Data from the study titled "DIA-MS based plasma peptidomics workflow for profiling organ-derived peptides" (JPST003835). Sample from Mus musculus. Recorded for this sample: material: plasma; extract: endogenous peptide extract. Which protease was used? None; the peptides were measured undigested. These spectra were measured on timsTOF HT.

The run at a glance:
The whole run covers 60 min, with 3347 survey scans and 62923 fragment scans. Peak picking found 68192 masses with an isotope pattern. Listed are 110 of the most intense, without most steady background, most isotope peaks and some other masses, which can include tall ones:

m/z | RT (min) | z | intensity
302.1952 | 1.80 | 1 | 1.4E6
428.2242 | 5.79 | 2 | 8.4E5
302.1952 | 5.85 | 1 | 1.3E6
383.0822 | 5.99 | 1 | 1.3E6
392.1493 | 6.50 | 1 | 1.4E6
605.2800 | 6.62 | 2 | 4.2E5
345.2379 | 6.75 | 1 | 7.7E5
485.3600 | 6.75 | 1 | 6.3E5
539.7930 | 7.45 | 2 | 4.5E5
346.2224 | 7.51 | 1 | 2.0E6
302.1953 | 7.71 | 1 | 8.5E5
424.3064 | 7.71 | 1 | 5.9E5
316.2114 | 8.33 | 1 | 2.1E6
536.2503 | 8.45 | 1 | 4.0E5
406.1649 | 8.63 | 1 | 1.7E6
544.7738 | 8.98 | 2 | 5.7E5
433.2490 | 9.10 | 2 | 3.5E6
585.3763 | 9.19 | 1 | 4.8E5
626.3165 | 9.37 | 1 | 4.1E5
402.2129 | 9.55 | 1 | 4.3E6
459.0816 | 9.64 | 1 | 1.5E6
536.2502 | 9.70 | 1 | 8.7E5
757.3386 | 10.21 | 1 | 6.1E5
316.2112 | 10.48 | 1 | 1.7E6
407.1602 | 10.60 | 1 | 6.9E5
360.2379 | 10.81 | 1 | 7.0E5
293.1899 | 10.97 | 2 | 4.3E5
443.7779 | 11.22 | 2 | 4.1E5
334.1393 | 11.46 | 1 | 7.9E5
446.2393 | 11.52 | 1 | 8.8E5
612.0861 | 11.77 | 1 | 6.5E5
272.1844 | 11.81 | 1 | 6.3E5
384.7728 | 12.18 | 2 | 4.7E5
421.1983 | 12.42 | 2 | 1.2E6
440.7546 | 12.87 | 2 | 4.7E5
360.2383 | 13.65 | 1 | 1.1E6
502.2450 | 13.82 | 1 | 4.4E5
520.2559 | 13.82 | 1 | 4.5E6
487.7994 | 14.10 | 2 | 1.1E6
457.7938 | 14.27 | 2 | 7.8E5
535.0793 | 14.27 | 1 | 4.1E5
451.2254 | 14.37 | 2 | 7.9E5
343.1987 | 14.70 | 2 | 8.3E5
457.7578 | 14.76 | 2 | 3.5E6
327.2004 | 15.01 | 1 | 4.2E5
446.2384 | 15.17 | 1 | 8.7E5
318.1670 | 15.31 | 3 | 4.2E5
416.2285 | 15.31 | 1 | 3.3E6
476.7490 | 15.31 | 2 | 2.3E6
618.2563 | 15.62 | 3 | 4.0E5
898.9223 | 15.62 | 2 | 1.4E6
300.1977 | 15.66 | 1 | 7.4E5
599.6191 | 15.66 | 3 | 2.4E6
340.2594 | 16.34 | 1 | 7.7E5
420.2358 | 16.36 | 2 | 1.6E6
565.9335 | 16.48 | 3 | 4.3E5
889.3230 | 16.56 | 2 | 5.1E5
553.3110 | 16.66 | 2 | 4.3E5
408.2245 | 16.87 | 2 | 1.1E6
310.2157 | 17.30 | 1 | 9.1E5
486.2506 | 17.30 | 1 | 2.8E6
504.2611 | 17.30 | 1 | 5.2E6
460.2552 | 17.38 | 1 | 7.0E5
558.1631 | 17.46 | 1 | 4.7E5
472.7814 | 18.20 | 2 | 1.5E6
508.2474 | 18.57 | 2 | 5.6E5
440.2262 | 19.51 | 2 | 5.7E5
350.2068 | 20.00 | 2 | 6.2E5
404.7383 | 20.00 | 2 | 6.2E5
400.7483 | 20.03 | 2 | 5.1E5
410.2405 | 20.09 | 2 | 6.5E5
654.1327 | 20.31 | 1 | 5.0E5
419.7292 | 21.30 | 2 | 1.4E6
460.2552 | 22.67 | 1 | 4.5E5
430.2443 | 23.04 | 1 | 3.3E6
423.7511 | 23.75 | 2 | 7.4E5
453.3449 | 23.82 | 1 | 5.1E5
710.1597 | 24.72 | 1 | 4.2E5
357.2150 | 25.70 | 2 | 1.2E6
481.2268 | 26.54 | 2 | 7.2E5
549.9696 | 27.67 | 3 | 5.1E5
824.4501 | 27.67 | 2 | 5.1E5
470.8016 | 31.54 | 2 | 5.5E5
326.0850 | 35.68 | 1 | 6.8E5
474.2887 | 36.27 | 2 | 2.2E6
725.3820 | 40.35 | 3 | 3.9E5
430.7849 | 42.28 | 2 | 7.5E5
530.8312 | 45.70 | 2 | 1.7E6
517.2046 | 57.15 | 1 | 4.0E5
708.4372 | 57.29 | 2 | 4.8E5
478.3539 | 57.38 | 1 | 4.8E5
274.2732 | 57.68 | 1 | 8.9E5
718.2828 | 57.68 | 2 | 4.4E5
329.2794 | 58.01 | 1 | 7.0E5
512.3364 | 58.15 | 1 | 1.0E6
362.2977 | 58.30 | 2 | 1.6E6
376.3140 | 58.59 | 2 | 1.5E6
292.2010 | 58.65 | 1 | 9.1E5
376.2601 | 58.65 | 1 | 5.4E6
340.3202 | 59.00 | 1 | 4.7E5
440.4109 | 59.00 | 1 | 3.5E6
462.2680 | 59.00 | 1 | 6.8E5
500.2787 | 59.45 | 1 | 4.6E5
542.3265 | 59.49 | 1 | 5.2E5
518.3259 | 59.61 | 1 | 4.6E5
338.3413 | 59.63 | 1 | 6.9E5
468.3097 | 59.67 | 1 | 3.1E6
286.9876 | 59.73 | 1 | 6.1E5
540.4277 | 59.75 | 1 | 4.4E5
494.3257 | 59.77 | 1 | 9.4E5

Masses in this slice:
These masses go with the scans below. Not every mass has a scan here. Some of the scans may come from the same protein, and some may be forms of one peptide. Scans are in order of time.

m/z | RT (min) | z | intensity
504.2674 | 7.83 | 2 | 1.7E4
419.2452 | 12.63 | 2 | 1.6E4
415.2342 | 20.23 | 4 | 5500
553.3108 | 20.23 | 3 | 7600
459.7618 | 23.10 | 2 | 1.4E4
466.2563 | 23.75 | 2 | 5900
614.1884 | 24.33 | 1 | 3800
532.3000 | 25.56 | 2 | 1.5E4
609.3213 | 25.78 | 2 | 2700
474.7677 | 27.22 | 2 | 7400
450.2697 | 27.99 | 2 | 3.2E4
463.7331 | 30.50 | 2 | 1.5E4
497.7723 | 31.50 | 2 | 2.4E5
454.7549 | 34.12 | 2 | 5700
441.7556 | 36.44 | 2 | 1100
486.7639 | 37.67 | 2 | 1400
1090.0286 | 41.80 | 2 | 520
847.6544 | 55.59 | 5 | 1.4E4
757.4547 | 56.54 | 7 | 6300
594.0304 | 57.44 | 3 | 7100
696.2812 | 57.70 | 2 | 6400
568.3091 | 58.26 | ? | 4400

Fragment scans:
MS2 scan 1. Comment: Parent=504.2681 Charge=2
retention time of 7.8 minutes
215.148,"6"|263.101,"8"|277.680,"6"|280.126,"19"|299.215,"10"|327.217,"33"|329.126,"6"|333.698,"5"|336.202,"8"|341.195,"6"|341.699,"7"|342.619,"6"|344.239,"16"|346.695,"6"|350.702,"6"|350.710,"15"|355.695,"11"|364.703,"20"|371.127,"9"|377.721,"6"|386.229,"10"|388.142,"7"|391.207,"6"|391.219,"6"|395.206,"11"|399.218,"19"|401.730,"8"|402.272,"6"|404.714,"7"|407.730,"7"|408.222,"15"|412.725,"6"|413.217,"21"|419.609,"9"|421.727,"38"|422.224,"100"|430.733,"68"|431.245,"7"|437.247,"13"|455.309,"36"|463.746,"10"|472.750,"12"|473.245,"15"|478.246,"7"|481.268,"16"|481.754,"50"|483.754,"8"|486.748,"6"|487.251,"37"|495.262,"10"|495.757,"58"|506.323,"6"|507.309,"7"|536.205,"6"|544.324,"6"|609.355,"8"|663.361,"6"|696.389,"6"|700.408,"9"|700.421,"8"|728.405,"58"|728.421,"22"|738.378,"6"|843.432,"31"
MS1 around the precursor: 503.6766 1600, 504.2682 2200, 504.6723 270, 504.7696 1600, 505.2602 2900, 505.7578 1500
Sequences that fit:
1. RGLKSGENF, 95%
Protein: Electron transfer flavoprotein subunit alpha, mitochondrial (Etfa, Q99LC5)
Annotated peaks:
280.13	y2
327.22	b3
455.31	b4
728.41	b7
364.70	b7 2+
421.73	b8 2+
263.10	y2-NH3
536.21	y5-NH3
355.70	b7-H2O 2+
412.73	b8-H2O 2+
413.22	b8-NH3 2+
299.22	a3
700.41	a7
495.26	precursor-H2O 2+
495.76	precursor-NH3 2+

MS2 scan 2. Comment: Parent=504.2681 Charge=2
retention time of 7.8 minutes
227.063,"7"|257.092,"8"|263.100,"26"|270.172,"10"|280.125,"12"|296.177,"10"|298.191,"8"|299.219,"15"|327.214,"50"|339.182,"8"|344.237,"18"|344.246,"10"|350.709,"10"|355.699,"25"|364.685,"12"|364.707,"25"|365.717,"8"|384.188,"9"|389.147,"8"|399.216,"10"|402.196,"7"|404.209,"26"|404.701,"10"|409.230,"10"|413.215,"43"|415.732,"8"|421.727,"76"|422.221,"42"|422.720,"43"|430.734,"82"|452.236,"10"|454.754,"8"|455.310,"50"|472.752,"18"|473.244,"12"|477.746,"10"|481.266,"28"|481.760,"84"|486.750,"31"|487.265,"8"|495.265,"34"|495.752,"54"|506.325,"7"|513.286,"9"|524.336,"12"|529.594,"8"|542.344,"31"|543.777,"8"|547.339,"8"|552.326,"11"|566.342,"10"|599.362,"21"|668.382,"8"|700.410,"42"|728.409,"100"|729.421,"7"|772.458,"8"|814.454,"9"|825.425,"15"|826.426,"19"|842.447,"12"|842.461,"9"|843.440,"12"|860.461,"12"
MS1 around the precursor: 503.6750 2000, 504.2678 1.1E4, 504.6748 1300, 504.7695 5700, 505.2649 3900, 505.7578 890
The same precursor as scan 1 and at about the same time. The peaks in common include that scan's b3, b4, b7, b7 2+, b8 2+ and y2.
Sequences that fit:
1. RGLKSGENF, 99%
Protein: Electron transfer flavoprotein subunit alpha, mitochondrial (Etfa, Q99LC5)
Annotated peaks:
280.13	y2
327.21	b3
455.31	b4
542.34	b5
599.36	b6
728.41	b7
364.71	b7 2+
842.45	b8
421.73	b8 2+
263.10	y2-NH3
524.34	b5-H2O
355.70	b7-H2O 2+
825.43	b8-NH3
413.22	b8-NH3 2+
299.22	a3
700.41	a7
814.45	a8
495.27	precursor-H2O 2+
495.75	precursor-NH3 2+
402.20	int. KSGE

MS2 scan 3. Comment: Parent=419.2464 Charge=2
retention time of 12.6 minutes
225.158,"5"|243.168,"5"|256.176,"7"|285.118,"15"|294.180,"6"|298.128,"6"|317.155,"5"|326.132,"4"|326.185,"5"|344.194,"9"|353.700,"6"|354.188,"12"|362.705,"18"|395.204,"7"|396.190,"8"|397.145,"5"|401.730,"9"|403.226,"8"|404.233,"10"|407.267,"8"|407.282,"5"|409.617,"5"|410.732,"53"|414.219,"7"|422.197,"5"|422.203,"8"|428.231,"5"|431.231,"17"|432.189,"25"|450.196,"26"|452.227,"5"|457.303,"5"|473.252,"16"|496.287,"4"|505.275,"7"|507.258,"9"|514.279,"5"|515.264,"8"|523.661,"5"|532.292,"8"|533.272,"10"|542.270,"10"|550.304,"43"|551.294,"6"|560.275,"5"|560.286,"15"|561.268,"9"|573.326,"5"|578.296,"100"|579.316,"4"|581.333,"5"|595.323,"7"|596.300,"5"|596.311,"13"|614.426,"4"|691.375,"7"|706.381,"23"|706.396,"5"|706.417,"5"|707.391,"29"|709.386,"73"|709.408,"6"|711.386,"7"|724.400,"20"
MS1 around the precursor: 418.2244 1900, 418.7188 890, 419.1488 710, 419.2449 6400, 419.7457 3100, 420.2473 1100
Sequences that fit:
1. KGASSFKI, 99%
Protein: Cytochrome b-c1 complex subunit 2, mitochondrial (Uqcrc2, Q9DB77)
Annotated peaks:
407.27	y3
581.33	y5
709.39	y7
344.19	b4
431.23	b5
578.30	b6
706.40	b7
353.70	b7 2+
691.38	y7-H2O
326.19	b4-H2O
560.29	b6-H2O
561.27	b6-NH3
550.30	a6
410.73	precursor-NH3 2+

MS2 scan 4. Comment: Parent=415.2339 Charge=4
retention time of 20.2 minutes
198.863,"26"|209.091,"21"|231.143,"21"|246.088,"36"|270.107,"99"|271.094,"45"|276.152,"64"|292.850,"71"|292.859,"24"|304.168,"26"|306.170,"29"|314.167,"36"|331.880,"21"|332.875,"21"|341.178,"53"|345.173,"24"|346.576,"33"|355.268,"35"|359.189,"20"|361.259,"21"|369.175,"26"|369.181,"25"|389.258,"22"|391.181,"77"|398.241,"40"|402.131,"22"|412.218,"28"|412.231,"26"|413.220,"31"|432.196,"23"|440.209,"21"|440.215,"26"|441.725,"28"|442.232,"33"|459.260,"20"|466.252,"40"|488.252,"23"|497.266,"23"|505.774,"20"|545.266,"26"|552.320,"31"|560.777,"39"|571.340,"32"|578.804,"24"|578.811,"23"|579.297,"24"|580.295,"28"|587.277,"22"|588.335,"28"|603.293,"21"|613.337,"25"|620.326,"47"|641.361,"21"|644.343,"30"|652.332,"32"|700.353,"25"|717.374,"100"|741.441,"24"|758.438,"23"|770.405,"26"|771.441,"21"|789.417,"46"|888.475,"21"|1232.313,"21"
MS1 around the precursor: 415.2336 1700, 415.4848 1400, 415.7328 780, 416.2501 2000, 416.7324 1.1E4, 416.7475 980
Sequences that fit:
1. IIKFPGDVAPKTDKE, 99%
Protein: 72 kDa type IV collagenase (Mmp2, P33434)
Annotated peaks:
276.15	y2
391.18	y3
620.33	y5
717.37	y6
359.19	y6 2+
578.80	y11 2+
652.33	y12 2+
355.27	b3
771.44	b7
603.29	y5-NH3
700.35	y6-NH3
770.41	y7-H2O
270.11	int. PGD
345.17	int. KTD
369.18	int. PGDV
398.24	int. APKT
440.22	int. PGDVA

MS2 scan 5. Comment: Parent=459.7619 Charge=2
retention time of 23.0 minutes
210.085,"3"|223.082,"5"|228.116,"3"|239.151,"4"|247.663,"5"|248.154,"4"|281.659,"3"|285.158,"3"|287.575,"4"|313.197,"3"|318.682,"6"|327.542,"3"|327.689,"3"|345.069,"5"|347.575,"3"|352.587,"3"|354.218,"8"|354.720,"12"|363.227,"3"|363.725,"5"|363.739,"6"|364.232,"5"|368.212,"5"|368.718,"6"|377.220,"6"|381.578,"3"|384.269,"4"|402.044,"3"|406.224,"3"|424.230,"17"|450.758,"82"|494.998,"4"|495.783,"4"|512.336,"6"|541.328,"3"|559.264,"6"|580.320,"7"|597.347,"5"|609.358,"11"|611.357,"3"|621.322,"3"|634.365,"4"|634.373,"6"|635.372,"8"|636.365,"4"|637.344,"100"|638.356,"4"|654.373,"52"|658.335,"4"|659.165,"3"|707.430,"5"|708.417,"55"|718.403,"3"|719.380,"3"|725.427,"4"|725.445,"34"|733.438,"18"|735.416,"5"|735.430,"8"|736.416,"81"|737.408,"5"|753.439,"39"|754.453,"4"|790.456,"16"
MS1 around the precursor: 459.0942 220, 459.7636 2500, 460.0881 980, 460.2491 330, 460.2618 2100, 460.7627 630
Sequences that fit:
1. QGVRVGGVF, 99%
Protein: Mth938 domain-containing protein (Aamdc, Q8R0P4)
Annotated peaks:
634.37	y6
733.44	y7
790.46	y8
285.16	b3
597.35	b6
654.37	b7
327.69	b7 2+
753.44	b8
377.22	b8 2+
424.23	b4-NH3
580.32	b6-NH3
636.37	b7-H2O
637.34	b7-NH3
318.68	b7-H2O 2+
735.43	b8-H2O
736.42	b8-NH3
368.21	b8-H2O 2+
725.45	a8
450.76	precursor-H2O 2+
313.20	int. GVR

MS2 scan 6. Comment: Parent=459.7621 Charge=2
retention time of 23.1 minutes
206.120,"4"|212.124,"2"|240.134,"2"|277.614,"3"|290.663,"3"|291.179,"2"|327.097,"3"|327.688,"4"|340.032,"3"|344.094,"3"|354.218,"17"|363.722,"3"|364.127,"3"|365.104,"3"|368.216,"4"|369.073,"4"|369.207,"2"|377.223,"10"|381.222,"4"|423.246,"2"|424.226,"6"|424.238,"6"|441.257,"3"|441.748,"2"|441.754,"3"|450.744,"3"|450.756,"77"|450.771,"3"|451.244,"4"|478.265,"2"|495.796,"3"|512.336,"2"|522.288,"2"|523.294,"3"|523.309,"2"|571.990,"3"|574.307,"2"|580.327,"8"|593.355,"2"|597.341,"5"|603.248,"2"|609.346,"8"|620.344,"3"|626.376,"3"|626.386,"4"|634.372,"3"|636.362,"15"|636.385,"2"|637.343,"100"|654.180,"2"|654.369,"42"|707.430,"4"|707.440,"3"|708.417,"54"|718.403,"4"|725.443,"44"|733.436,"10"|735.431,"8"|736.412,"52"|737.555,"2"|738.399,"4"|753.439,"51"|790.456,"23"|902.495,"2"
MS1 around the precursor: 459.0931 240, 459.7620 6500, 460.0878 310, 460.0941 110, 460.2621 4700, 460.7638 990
The same precursor as scan 5 and at about the same time. Shared peaks include scan 5's b6, b7, b7 2+, b8, b8 2+, y6, y7 and y8.
Sequences that fit:
1. QGVRVGGVF, 99%
Protein: Mth938 domain-containing protein (Aamdc, Q8R0P4)
Annotated peaks:
478.27	y5
634.37	y6
733.44	y7
790.46	y8
441.26	b4
597.34	b6
654.37	b7
327.69	b7 2+
753.44	b8
377.22	b8 2+
423.25	b4-H2O
424.23	b4-NH3
212.12	b4-H2O 2+
523.29	b5-NH3
580.33	b6-NH3
290.66	b6-NH3 2+
636.36	b7-H2O
637.34	b7-NH3
735.43	b8-H2O
736.41	b8-NH3
368.22	b8-H2O 2+
626.38	a7
725.44	a8
450.76	precursor-H2O 2+
451.24	precursor-NH3 2+

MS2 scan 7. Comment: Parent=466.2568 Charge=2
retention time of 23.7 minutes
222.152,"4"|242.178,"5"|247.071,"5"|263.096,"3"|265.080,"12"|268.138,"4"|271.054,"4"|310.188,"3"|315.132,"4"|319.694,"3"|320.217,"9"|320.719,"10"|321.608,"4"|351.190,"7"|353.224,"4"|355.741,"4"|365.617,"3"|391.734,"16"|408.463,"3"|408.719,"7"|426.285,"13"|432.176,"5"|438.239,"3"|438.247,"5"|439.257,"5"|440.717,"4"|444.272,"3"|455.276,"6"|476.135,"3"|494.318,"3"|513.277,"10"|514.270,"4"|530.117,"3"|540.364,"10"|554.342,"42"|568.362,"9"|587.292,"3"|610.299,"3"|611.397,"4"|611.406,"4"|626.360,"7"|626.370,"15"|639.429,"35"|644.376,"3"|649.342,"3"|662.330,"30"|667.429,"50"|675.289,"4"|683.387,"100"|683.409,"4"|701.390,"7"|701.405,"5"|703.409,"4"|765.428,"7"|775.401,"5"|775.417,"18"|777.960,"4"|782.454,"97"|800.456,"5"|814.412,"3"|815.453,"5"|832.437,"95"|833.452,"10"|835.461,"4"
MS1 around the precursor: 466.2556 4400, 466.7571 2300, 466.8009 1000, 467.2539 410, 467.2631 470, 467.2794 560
Sequences that fit:
1. VGLRQLDM, 99%
Protein: Leucine repeat adapter protein 25 (Fam89b, Q9QUI1) (or a close relative)
Annotated peaks:
265.08	y2
662.33	y5
775.42	y6
832.44	y7
426.29	b4
554.34	b5
667.43	b6
782.45	b7
391.73	b7 2+
247.07	y2-H2O
814.41	y7-H2O
765.43	b7-NH3
639.43	a6
455.28	int. GLRQ
513.28	int. RQLD

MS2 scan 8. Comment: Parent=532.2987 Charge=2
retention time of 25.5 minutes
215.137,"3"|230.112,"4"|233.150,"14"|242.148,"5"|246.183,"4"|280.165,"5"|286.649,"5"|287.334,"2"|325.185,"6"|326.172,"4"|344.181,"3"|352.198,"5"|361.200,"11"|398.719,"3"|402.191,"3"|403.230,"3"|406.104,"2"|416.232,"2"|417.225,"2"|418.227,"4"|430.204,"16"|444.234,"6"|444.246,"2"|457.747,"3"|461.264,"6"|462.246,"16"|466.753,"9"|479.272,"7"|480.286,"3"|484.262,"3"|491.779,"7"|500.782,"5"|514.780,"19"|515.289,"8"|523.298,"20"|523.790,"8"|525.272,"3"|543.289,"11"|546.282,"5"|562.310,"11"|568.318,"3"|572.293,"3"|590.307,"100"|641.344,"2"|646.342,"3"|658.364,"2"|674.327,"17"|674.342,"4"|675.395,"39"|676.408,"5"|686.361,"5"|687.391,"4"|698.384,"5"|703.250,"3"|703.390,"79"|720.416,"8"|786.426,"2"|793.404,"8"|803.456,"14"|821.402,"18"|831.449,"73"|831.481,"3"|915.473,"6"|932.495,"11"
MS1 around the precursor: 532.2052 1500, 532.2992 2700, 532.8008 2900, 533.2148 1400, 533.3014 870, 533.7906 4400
Sequences that fit:
1. RGFTQLQTL, 99%
Protein: All-trans retinoic acid-induced differentiation factor (Atraid, Q6PGD0)
Annotated peaks:
233.15	y2
361.20	b3
462.25	b4
590.31	b5
703.39	b6
352.20	b6 2+
831.45	b7
416.23	b7 2+
932.50	b8
466.75	b8 2+
215.14	y2-H2O
344.18	y3-NH3
444.23	b4-H2O
572.29	b5-H2O
286.65	b5-H2O 2+
686.36	b6-NH3
915.47	b8-NH3
457.75	b8-H2O 2+
562.31	a5
675.40	a6
803.46	a7
523.30	precursor-H2O 2+
523.79	precursor-NH3 2+
230.11	int. TQ

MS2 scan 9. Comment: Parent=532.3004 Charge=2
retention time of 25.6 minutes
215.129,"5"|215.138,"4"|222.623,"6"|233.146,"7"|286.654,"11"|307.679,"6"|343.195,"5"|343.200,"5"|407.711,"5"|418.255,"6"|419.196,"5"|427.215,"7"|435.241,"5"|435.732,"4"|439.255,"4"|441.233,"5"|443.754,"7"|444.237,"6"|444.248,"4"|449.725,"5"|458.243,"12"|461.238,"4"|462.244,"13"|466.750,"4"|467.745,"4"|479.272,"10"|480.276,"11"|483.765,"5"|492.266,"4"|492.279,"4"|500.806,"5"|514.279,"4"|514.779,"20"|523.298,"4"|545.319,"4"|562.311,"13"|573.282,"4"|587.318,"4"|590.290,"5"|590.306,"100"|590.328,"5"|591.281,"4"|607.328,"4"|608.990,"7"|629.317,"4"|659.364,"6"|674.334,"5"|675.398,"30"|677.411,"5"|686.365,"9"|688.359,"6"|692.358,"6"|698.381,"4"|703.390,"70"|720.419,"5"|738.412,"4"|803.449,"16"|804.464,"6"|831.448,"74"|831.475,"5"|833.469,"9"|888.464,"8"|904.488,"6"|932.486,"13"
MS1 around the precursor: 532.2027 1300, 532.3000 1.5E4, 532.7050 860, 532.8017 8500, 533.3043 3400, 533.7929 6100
Same precursor as scan 8 and at about the same time. The peaks in common include scan 8's b4, b5, b6, b7, b8, b8 2+ and y2.
Sequences that fit:
1. RGFTQLQTL, 90%
2. RGTFQLQTL, 5%
Protein: All-trans retinoic acid-induced differentiation factor (Atraid, Q6PGD0)
Annotated peaks (first sequence):
233.15	y2
462.24	b4
590.31	b5
703.39	b6
831.45	b7
932.49	b8
466.75	b8 2+
215.14	y2-H2O
343.20	y3-H2O
444.24	b4-H2O
222.62	b4-H2O 2+
573.28	b5-NH3
286.65	b5-H2O 2+
686.37	b6-NH3
343.20	b6-H2O 2+
407.71	b7-NH3 2+
458.24	b8-NH3 2+
562.31	a5
803.45	a7
523.30	precursor-H2O 2+

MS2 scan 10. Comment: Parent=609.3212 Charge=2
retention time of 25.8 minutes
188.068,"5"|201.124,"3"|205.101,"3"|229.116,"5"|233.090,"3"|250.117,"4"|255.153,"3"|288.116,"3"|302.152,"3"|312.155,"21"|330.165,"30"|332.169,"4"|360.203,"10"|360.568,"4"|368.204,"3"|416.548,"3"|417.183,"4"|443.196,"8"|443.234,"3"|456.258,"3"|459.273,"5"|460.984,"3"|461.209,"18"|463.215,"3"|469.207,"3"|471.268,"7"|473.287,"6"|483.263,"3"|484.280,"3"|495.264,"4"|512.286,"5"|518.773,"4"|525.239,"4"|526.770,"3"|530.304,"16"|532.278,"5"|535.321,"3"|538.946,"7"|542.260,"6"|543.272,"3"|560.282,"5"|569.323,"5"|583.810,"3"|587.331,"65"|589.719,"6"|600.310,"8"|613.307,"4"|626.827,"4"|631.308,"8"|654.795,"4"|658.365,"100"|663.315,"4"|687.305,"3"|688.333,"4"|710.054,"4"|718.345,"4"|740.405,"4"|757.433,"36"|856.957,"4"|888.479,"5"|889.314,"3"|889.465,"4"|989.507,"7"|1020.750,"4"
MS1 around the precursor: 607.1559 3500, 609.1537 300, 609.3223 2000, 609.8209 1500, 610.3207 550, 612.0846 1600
Sequences that fit:
1. DITMVAGGLGRQ, 99%
Protein: V-type proton ATPase subunit S1 (Atp6ap1, Q9R1Q9)
Annotated peaks:
360.20	y3
473.29	y4
530.30	y5
587.33	y6
658.37	y7
757.43	y8
888.48	y9
989.51	y10
495.26	y10 2+
229.12	b2
330.17	b3
461.21	b4
560.28	b5
631.31	b6
688.33	b7
456.26	y4-NH3
740.41	y8-NH3
312.16	b3-H2O
443.20	b4-H2O
542.26	b5-H2O
613.31	b6-H2O
201.12	a2
532.28	a5
600.31	precursor-H2O 2+
302.15	int. MVA

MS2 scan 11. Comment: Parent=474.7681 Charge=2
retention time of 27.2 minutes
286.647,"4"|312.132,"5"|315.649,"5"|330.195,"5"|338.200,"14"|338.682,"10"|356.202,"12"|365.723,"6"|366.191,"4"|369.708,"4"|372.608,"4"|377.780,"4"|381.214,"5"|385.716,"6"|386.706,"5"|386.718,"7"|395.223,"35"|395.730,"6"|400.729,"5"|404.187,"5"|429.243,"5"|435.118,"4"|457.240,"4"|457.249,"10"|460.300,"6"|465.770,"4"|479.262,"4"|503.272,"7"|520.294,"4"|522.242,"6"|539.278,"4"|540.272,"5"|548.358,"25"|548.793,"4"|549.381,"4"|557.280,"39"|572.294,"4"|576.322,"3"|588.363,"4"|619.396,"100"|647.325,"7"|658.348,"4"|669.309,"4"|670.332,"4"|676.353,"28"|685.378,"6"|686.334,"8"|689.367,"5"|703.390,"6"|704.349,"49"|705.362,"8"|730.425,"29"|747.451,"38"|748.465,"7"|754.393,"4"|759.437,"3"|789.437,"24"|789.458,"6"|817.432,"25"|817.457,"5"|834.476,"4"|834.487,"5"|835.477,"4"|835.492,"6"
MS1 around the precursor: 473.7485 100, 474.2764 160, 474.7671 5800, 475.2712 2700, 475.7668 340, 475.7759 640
Sequences that fit:
1. GGSQARFLL, 99%
Protein: Protein transport protein Sec23A (Sec23a, Q01405) (or a close relative)
Annotated peaks:
548.36	y4
619.40	y5
747.45	y6
834.49	y7
557.28	b6
704.35	b7
817.43	b8
730.43	y6-NH3
817.46	y7-NH3
312.13	b4-H2O
539.28	b6-H2O
686.33	b7-H2O
676.35	a7
789.44	a8
465.77	precursor-H2O 2+
356.20	int. QAR
503.27	int. QARF

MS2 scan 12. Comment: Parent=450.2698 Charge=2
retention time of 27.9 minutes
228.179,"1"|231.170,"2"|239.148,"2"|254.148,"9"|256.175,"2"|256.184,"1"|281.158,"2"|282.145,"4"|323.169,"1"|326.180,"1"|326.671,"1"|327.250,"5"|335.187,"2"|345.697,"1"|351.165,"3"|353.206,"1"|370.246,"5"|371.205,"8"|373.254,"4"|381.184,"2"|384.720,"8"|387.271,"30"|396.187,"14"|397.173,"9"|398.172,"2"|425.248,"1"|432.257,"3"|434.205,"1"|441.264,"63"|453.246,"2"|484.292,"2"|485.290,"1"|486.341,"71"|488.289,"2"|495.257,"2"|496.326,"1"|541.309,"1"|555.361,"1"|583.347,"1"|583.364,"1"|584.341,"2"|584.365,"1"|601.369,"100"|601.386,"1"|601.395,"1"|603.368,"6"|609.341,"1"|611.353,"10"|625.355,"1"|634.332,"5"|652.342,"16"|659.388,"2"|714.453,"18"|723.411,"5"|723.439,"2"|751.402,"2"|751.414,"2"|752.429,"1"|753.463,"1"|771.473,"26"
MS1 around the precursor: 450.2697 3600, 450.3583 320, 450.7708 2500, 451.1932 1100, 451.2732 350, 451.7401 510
Sequences that fit:
1. QGIDVRVL, 99%
Protein: Mth938 domain-containing protein (Aamdc, Q8R0P4)
Annotated peaks:
231.17	y2
387.27	y3
486.34	y4
601.37	y5
714.45	y6
771.47	y7
335.19	b6 2+
384.72	b7 2+
370.25	y3-NH3
583.36	y5-H2O
584.34	y5-NH3
753.46	y7-H2O
281.16	b3-H2O
282.15	b3-NH3
396.19	b4-H2O
397.17	b4-NH3
495.26	b5-H2O
652.34	b6-NH3
326.18	b6-H2O 2+
326.67	b6-NH3 2+
751.41	b7-NH3
441.26	precursor-H2O 2+
256.18	int. VR
371.21	int. DVR

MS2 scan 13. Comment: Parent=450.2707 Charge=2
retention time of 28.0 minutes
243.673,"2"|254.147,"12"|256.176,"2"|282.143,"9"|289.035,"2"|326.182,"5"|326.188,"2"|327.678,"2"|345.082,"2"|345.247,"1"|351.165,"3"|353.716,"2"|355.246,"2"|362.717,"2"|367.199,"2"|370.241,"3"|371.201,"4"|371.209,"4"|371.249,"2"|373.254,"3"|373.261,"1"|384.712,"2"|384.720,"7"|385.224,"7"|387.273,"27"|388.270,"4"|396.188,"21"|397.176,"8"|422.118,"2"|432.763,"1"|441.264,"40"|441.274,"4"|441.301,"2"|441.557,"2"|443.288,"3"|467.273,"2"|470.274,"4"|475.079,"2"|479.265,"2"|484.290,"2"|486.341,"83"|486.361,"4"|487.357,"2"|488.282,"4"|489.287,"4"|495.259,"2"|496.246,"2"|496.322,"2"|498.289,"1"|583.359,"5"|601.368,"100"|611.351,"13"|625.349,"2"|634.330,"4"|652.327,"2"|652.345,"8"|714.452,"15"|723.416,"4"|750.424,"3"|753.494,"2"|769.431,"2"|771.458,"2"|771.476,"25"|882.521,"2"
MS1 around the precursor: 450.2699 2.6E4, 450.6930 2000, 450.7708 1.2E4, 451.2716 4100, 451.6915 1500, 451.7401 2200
Same precursor as scan 12 and at about the same time. The peaks in common include that scan's b7 2+, y3, y4, y5, y6 and y7.
Sequences that fit:
1. QGIDVRVL, 99%
Protein: Mth938 domain-containing protein (Aamdc, Q8R0P4)
Annotated peaks:
387.27	y3
486.34	y4
243.67	y4 2+
601.37	y5
714.45	y6
771.48	y7
384.72	b7 2+
370.24	y3-NH3
583.36	y5-H2O
282.14	b3-NH3
396.19	b4-H2O
397.18	b4-NH3
495.26	b5-H2O
496.25	b5-NH3
652.35	b6-NH3
326.18	b6-H2O 2+
750.42	b7-H2O
441.26	precursor-H2O 2+
256.18	int. VR
355.25	int. VRV
371.20	int. DVR
470.27	int. DVRV
484.29	int. IDVR

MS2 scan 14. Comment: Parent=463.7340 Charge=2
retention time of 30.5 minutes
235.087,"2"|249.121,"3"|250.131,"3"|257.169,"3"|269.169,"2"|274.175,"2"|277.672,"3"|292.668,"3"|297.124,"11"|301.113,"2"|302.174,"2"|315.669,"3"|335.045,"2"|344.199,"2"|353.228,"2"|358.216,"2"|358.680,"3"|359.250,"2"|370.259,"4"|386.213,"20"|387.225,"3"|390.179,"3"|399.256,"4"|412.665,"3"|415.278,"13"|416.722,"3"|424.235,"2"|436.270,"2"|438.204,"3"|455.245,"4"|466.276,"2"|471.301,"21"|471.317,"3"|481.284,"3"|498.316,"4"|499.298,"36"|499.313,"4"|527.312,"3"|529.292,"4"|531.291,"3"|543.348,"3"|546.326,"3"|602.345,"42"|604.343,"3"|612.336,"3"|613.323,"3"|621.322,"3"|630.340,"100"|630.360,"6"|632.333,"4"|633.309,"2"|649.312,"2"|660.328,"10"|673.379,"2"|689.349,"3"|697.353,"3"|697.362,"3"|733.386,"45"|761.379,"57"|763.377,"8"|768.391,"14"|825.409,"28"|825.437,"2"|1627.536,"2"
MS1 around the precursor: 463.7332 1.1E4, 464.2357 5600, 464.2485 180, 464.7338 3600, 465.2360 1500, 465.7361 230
Sequences that fit:
1. TGARIMMF, 99%
Protein: Protein transport protein Sec23A (Sec23a, Q01405)
Annotated peaks:
297.12	y2
697.35	y5
768.39	y6
825.41	y7
386.21	b4
499.30	b5
630.34	b6
315.67	b6 2+
761.38	b7
481.28	b5-H2O
612.34	b6-H2O
358.22	a4
471.30	a5
602.35	a6
733.39	a7

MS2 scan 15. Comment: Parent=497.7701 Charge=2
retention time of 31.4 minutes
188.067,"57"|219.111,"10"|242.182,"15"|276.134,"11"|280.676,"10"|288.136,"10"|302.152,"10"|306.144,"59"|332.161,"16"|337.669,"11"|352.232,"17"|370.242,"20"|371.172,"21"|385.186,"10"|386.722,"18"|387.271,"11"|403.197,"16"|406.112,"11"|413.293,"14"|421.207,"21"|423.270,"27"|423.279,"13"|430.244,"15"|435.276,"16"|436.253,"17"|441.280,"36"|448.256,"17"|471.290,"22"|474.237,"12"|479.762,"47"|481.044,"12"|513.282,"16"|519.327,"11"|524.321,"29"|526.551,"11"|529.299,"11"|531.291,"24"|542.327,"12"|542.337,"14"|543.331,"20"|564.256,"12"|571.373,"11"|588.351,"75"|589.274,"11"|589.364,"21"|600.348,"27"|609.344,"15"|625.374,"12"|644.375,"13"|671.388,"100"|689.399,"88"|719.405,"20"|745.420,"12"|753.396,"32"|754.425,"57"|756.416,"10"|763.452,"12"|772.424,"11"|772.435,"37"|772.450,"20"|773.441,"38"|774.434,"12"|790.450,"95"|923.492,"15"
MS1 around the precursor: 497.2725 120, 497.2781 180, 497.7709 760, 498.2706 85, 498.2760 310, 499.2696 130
Sequences that fit:
1. AGLKAFTTW, 99%
Protein: Peroxisomal acyl-coenzyme A oxidase 1 (Acox1, Q9R0H0)
Annotated peaks:
306.14	y2
753.40	y6
923.49	y8
370.24	b4
441.28	b5
588.35	b6
689.40	b7
790.45	b8
288.14	y2-H2O
352.23	b4-H2O
423.27	b5-H2O
671.39	b7-H2O
772.44	b8-H2O
386.72	b8-H2O 2+
219.11	int. AF
421.21	int. AFTT
448.26	int. KAFT

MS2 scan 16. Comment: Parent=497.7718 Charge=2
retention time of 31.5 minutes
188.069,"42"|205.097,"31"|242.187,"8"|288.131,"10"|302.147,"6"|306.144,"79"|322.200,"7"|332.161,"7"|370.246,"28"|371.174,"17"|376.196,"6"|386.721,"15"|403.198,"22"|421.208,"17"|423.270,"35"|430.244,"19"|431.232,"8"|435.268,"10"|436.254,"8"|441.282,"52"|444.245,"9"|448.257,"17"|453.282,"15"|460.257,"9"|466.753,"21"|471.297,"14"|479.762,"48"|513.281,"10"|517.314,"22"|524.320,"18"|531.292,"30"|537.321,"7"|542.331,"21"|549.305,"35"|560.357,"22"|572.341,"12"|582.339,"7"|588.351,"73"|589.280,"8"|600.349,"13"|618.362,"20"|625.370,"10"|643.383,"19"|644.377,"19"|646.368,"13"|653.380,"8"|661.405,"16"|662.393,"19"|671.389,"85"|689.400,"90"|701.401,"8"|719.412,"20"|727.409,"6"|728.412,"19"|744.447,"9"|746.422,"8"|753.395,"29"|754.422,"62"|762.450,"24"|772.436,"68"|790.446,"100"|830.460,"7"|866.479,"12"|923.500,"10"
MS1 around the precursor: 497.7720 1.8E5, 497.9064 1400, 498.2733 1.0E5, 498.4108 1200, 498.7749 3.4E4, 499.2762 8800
Same precursor as scan 15 and at about the same time. The peaks in common include scan 15's b4, b5, b6, b7, b8, y2, y6 and y8.
Sequences that fit:
1. AGLKAFTTW, 99%
Protein: Peroxisomal acyl-coenzyme A oxidase 1 (Acox1, Q9R0H0)
Annotated peaks:
205.10	y1
306.14	y2
753.40	y6
866.48	y7
923.50	y8
370.25	b4
441.28	b5
588.35	b6
689.40	b7
790.45	b8
288.13	y2-H2O
423.27	b5-H2O
671.39	b7-H2O
772.44	b8-H2O
386.72	b8-H2O 2+
560.36	a6
661.41	a7
762.45	a8
242.19	int. LK
421.21	int. AFTT
448.26	int. KAFT

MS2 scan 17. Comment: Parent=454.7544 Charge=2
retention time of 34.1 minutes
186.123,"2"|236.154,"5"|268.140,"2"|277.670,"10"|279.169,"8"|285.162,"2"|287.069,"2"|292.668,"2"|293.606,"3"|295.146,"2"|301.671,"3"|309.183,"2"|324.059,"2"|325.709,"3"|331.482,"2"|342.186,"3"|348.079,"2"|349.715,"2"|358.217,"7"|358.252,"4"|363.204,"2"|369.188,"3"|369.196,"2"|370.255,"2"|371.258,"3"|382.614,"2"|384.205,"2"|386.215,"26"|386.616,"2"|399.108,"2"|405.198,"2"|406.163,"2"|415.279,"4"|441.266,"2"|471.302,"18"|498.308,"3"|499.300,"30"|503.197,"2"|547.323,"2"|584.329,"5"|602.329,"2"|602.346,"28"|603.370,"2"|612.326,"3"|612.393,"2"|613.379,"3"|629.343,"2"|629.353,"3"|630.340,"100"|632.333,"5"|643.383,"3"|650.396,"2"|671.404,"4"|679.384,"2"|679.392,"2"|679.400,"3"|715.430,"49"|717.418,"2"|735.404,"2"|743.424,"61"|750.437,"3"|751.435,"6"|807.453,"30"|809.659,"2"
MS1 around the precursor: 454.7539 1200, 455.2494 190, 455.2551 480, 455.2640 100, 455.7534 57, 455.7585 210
Sequences that fit:
1. TGARIMLF, 99%
Protein: Protein transport protein Sec23B (Sec23b, Q9D662)
Annotated peaks:
279.17	y2
679.39	y5
750.44	y6
807.45	y7
386.22	b4
499.30	b5
630.34	b6
743.42	b7
369.19	b4-NH3
612.33	b6-H2O
363.20	b7-H2O 2+
471.30	a5
602.35	a6
715.43	a7
358.22	int. IML

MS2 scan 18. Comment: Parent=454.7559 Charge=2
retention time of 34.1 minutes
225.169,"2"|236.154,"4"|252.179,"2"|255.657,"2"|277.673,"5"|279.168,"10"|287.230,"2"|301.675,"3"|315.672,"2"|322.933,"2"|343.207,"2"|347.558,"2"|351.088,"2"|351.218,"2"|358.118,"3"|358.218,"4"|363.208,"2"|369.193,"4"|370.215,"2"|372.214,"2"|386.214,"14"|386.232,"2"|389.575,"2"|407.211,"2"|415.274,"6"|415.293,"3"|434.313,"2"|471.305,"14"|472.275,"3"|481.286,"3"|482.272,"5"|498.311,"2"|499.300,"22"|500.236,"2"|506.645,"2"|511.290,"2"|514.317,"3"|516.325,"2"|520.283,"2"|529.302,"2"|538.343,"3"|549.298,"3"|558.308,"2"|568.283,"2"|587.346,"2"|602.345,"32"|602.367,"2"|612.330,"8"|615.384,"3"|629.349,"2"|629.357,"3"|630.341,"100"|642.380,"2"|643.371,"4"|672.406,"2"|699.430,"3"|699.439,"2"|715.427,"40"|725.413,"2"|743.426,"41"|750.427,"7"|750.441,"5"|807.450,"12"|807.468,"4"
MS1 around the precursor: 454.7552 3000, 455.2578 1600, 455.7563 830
The same precursor as scan 17 and at about the same time. The peaks in common include scan 17's b4, b5, b6, b7, y2, y6 and y7.
Sequences that fit:
1. TGARIMLF, 99%
Protein: Protein transport protein Sec23B (Sec23b, Q9D662)
Annotated peaks:
279.17	y2
750.43	y6
807.45	y7
386.21	b4
499.30	b5
630.34	b6
315.67	b6 2+
743.43	b7
372.21	b7 2+
369.19	b4-NH3
481.29	b5-H2O
482.27	b5-NH3
612.33	b6-H2O
725.41	b7-H2O
363.21	b7-H2O 2+
358.22	a4
471.31	a5
602.35	a6
715.43	a7
514.32	int. RIML

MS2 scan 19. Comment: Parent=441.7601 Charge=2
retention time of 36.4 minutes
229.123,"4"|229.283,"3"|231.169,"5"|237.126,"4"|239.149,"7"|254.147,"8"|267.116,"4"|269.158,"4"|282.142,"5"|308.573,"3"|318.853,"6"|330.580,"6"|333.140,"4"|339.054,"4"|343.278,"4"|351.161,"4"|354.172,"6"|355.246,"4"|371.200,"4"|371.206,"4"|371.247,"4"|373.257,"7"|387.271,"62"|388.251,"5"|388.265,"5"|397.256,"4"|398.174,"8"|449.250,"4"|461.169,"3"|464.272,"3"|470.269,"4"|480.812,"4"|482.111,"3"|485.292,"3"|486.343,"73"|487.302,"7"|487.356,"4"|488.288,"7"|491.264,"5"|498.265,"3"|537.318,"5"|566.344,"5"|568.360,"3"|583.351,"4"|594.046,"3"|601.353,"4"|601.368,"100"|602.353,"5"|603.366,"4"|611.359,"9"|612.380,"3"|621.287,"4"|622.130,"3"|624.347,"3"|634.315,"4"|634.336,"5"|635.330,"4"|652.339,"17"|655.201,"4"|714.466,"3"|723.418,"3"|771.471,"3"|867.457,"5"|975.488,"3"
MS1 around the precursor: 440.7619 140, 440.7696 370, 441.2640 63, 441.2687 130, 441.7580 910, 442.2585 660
Against scan 12, the neutral mass is about 17.02 Da lighter. The peaks in common include that scan's y2, y3, y4, y5 and y7.
Sequences that fit:
1. [-17.0265]-QGIDVRVL, 90%
Protein: Mth938 domain-containing protein (Aamdc, Q8R0P4)
Annotated peaks:
231.17	y2
387.27	y3
486.34	y4
601.37	y5
771.47	y7
282.14	b3
652.34	b6
583.35	y5-H2O
634.34	b6-H2O
254.15	a3
624.35	a6
355.25	int. VRV
371.21	int. DVR
470.27	int. DVRV

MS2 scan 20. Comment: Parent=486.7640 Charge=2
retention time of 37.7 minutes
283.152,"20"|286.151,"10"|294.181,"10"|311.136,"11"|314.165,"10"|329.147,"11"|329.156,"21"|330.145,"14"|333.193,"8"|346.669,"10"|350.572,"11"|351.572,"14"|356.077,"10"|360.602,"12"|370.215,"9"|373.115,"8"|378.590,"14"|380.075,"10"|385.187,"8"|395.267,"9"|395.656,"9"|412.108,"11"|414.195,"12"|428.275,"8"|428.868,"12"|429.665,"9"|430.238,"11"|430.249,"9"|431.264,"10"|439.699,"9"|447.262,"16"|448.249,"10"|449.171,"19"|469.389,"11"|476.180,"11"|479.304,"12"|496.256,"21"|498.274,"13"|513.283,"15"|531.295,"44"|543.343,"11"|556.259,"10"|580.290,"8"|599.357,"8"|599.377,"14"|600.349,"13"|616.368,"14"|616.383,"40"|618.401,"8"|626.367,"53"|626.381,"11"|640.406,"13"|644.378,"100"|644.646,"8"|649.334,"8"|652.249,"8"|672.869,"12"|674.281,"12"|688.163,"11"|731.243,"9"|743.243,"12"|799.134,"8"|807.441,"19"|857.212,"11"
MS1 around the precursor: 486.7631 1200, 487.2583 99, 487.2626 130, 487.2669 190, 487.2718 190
Sequences that fit:
1. KGFPTIYF, 98%
Protein: Protein disulfide-isomerase A3 (Pdia3, P27773)
Annotated peaks:
329.15	y2
333.19	b3
430.25	b4
531.30	b5
644.38	b6
807.44	b7
513.28	b5-H2O
626.37	b6-H2O
616.38	a6

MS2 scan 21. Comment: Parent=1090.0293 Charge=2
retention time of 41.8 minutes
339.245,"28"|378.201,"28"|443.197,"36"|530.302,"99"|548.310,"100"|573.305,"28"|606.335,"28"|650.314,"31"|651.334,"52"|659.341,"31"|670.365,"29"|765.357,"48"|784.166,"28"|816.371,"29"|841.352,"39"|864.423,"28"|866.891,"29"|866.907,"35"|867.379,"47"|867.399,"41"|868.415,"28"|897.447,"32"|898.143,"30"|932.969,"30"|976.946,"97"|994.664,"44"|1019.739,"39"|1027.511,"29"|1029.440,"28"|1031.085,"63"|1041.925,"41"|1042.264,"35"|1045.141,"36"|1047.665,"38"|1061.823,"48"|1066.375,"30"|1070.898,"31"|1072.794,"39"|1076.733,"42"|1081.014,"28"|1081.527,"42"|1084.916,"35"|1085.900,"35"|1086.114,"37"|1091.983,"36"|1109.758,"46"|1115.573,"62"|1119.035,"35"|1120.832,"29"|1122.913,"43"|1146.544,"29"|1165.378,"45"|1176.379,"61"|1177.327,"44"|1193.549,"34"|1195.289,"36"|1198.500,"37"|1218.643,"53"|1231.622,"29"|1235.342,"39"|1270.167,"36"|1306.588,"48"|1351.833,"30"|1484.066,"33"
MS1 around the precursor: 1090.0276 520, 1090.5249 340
Sequences that fit:
1. IIGYTPDLDPETVDDAFARA, 90%
Protein: 72 kDa type IV collagenase (Mmp2, P33434)
Annotated peaks:
650.31	y6
765.36	y7
864.42	y8
1306.59	y12
816.37	y15 2+
866.91	y16 2+
976.95	y18 2+
548.31	b5
530.30	b5-H2O
1081.01	precursor-H2O 2+
1081.53	precursor-NH3 2+

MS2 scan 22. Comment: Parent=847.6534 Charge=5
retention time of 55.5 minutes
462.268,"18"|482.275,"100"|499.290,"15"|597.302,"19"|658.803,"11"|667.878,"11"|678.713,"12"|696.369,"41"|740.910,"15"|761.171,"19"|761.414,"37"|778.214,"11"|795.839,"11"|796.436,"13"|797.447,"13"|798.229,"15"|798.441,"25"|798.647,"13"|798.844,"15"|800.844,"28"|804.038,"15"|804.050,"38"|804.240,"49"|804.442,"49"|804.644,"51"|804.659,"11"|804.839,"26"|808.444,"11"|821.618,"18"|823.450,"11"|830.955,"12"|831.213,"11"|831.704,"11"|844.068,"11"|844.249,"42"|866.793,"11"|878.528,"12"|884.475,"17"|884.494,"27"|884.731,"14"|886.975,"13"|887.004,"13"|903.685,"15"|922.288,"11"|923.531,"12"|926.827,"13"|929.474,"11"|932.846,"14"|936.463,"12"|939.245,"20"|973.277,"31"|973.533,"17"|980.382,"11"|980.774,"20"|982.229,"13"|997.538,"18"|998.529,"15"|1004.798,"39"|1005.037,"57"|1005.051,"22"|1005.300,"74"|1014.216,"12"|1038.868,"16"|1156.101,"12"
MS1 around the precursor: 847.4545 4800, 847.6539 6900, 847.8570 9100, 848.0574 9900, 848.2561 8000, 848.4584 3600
Sequences that fit: no reliable match

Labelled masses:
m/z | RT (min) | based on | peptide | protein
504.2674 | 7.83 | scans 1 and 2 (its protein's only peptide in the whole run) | RGLKSGENF | Etfa (rests on one peptide)
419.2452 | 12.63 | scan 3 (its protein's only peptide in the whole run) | KGASSFKI | Uqcrc2 (rests on one peptide)
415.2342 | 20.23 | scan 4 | IIKFPGDVAPKTDKE | Mmp2
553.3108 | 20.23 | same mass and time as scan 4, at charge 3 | IIKFPGDVAPKTDKE | Mmp2
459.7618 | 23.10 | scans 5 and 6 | QGVRVGGVF | Aamdc
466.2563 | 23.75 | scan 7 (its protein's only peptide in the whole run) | VGLRQLDM | Fam89b (or a close relative) (rests on one peptide)
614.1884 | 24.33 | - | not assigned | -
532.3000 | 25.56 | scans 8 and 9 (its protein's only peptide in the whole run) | RGFTQLQTL | Atraid (rests on one peptide)
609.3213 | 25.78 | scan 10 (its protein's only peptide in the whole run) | DITMVAGGLGRQ | Atp6ap1 (rests on one peptide)
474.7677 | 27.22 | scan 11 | GGSQARFLL | Sec23a (or a close relative)
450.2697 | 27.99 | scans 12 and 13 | QGIDVRVL | Aamdc
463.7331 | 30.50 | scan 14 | TGARIMMF | Sec23a
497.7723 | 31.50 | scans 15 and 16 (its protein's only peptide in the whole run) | AGLKAFTTW | Acox1 (rests on one peptide)
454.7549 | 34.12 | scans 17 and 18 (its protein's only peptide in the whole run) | TGARIMLF | Sec23b (rests on one peptide)
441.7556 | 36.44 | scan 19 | [-17.0265]-QGIDVRVL | Aamdc
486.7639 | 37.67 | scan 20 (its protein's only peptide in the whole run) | KGFPTIYF | Pdia3 (rests on one peptide)
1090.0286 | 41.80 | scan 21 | IIGYTPDLDPETVDDAFARA | Mmp2
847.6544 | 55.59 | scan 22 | not assigned | -
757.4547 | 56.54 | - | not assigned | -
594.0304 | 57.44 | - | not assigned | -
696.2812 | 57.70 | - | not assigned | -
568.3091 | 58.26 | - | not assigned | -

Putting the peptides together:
- Scans 4 and 21: 2 peptides of 72 kDa type IV collagenase (Mmp2, P33434). These scans cover residues 34-48 and 128-147 of its 662 residues.
- Scans 5, 6, 12, 13 and 19: 2 peptides of Mth938 domain-containing protein (Aamdc, Q8R0P4). These scans cover residues 88-95 and 110-118 of its 122 residues.
- Scans 11 and 14: 2 peptides of Protein transport protein Sec23A (Sec23a, Q01405). These scans cover residues 282-289 and 711-719 of its 765 residues. 1 of the peptides could also come from a close relative.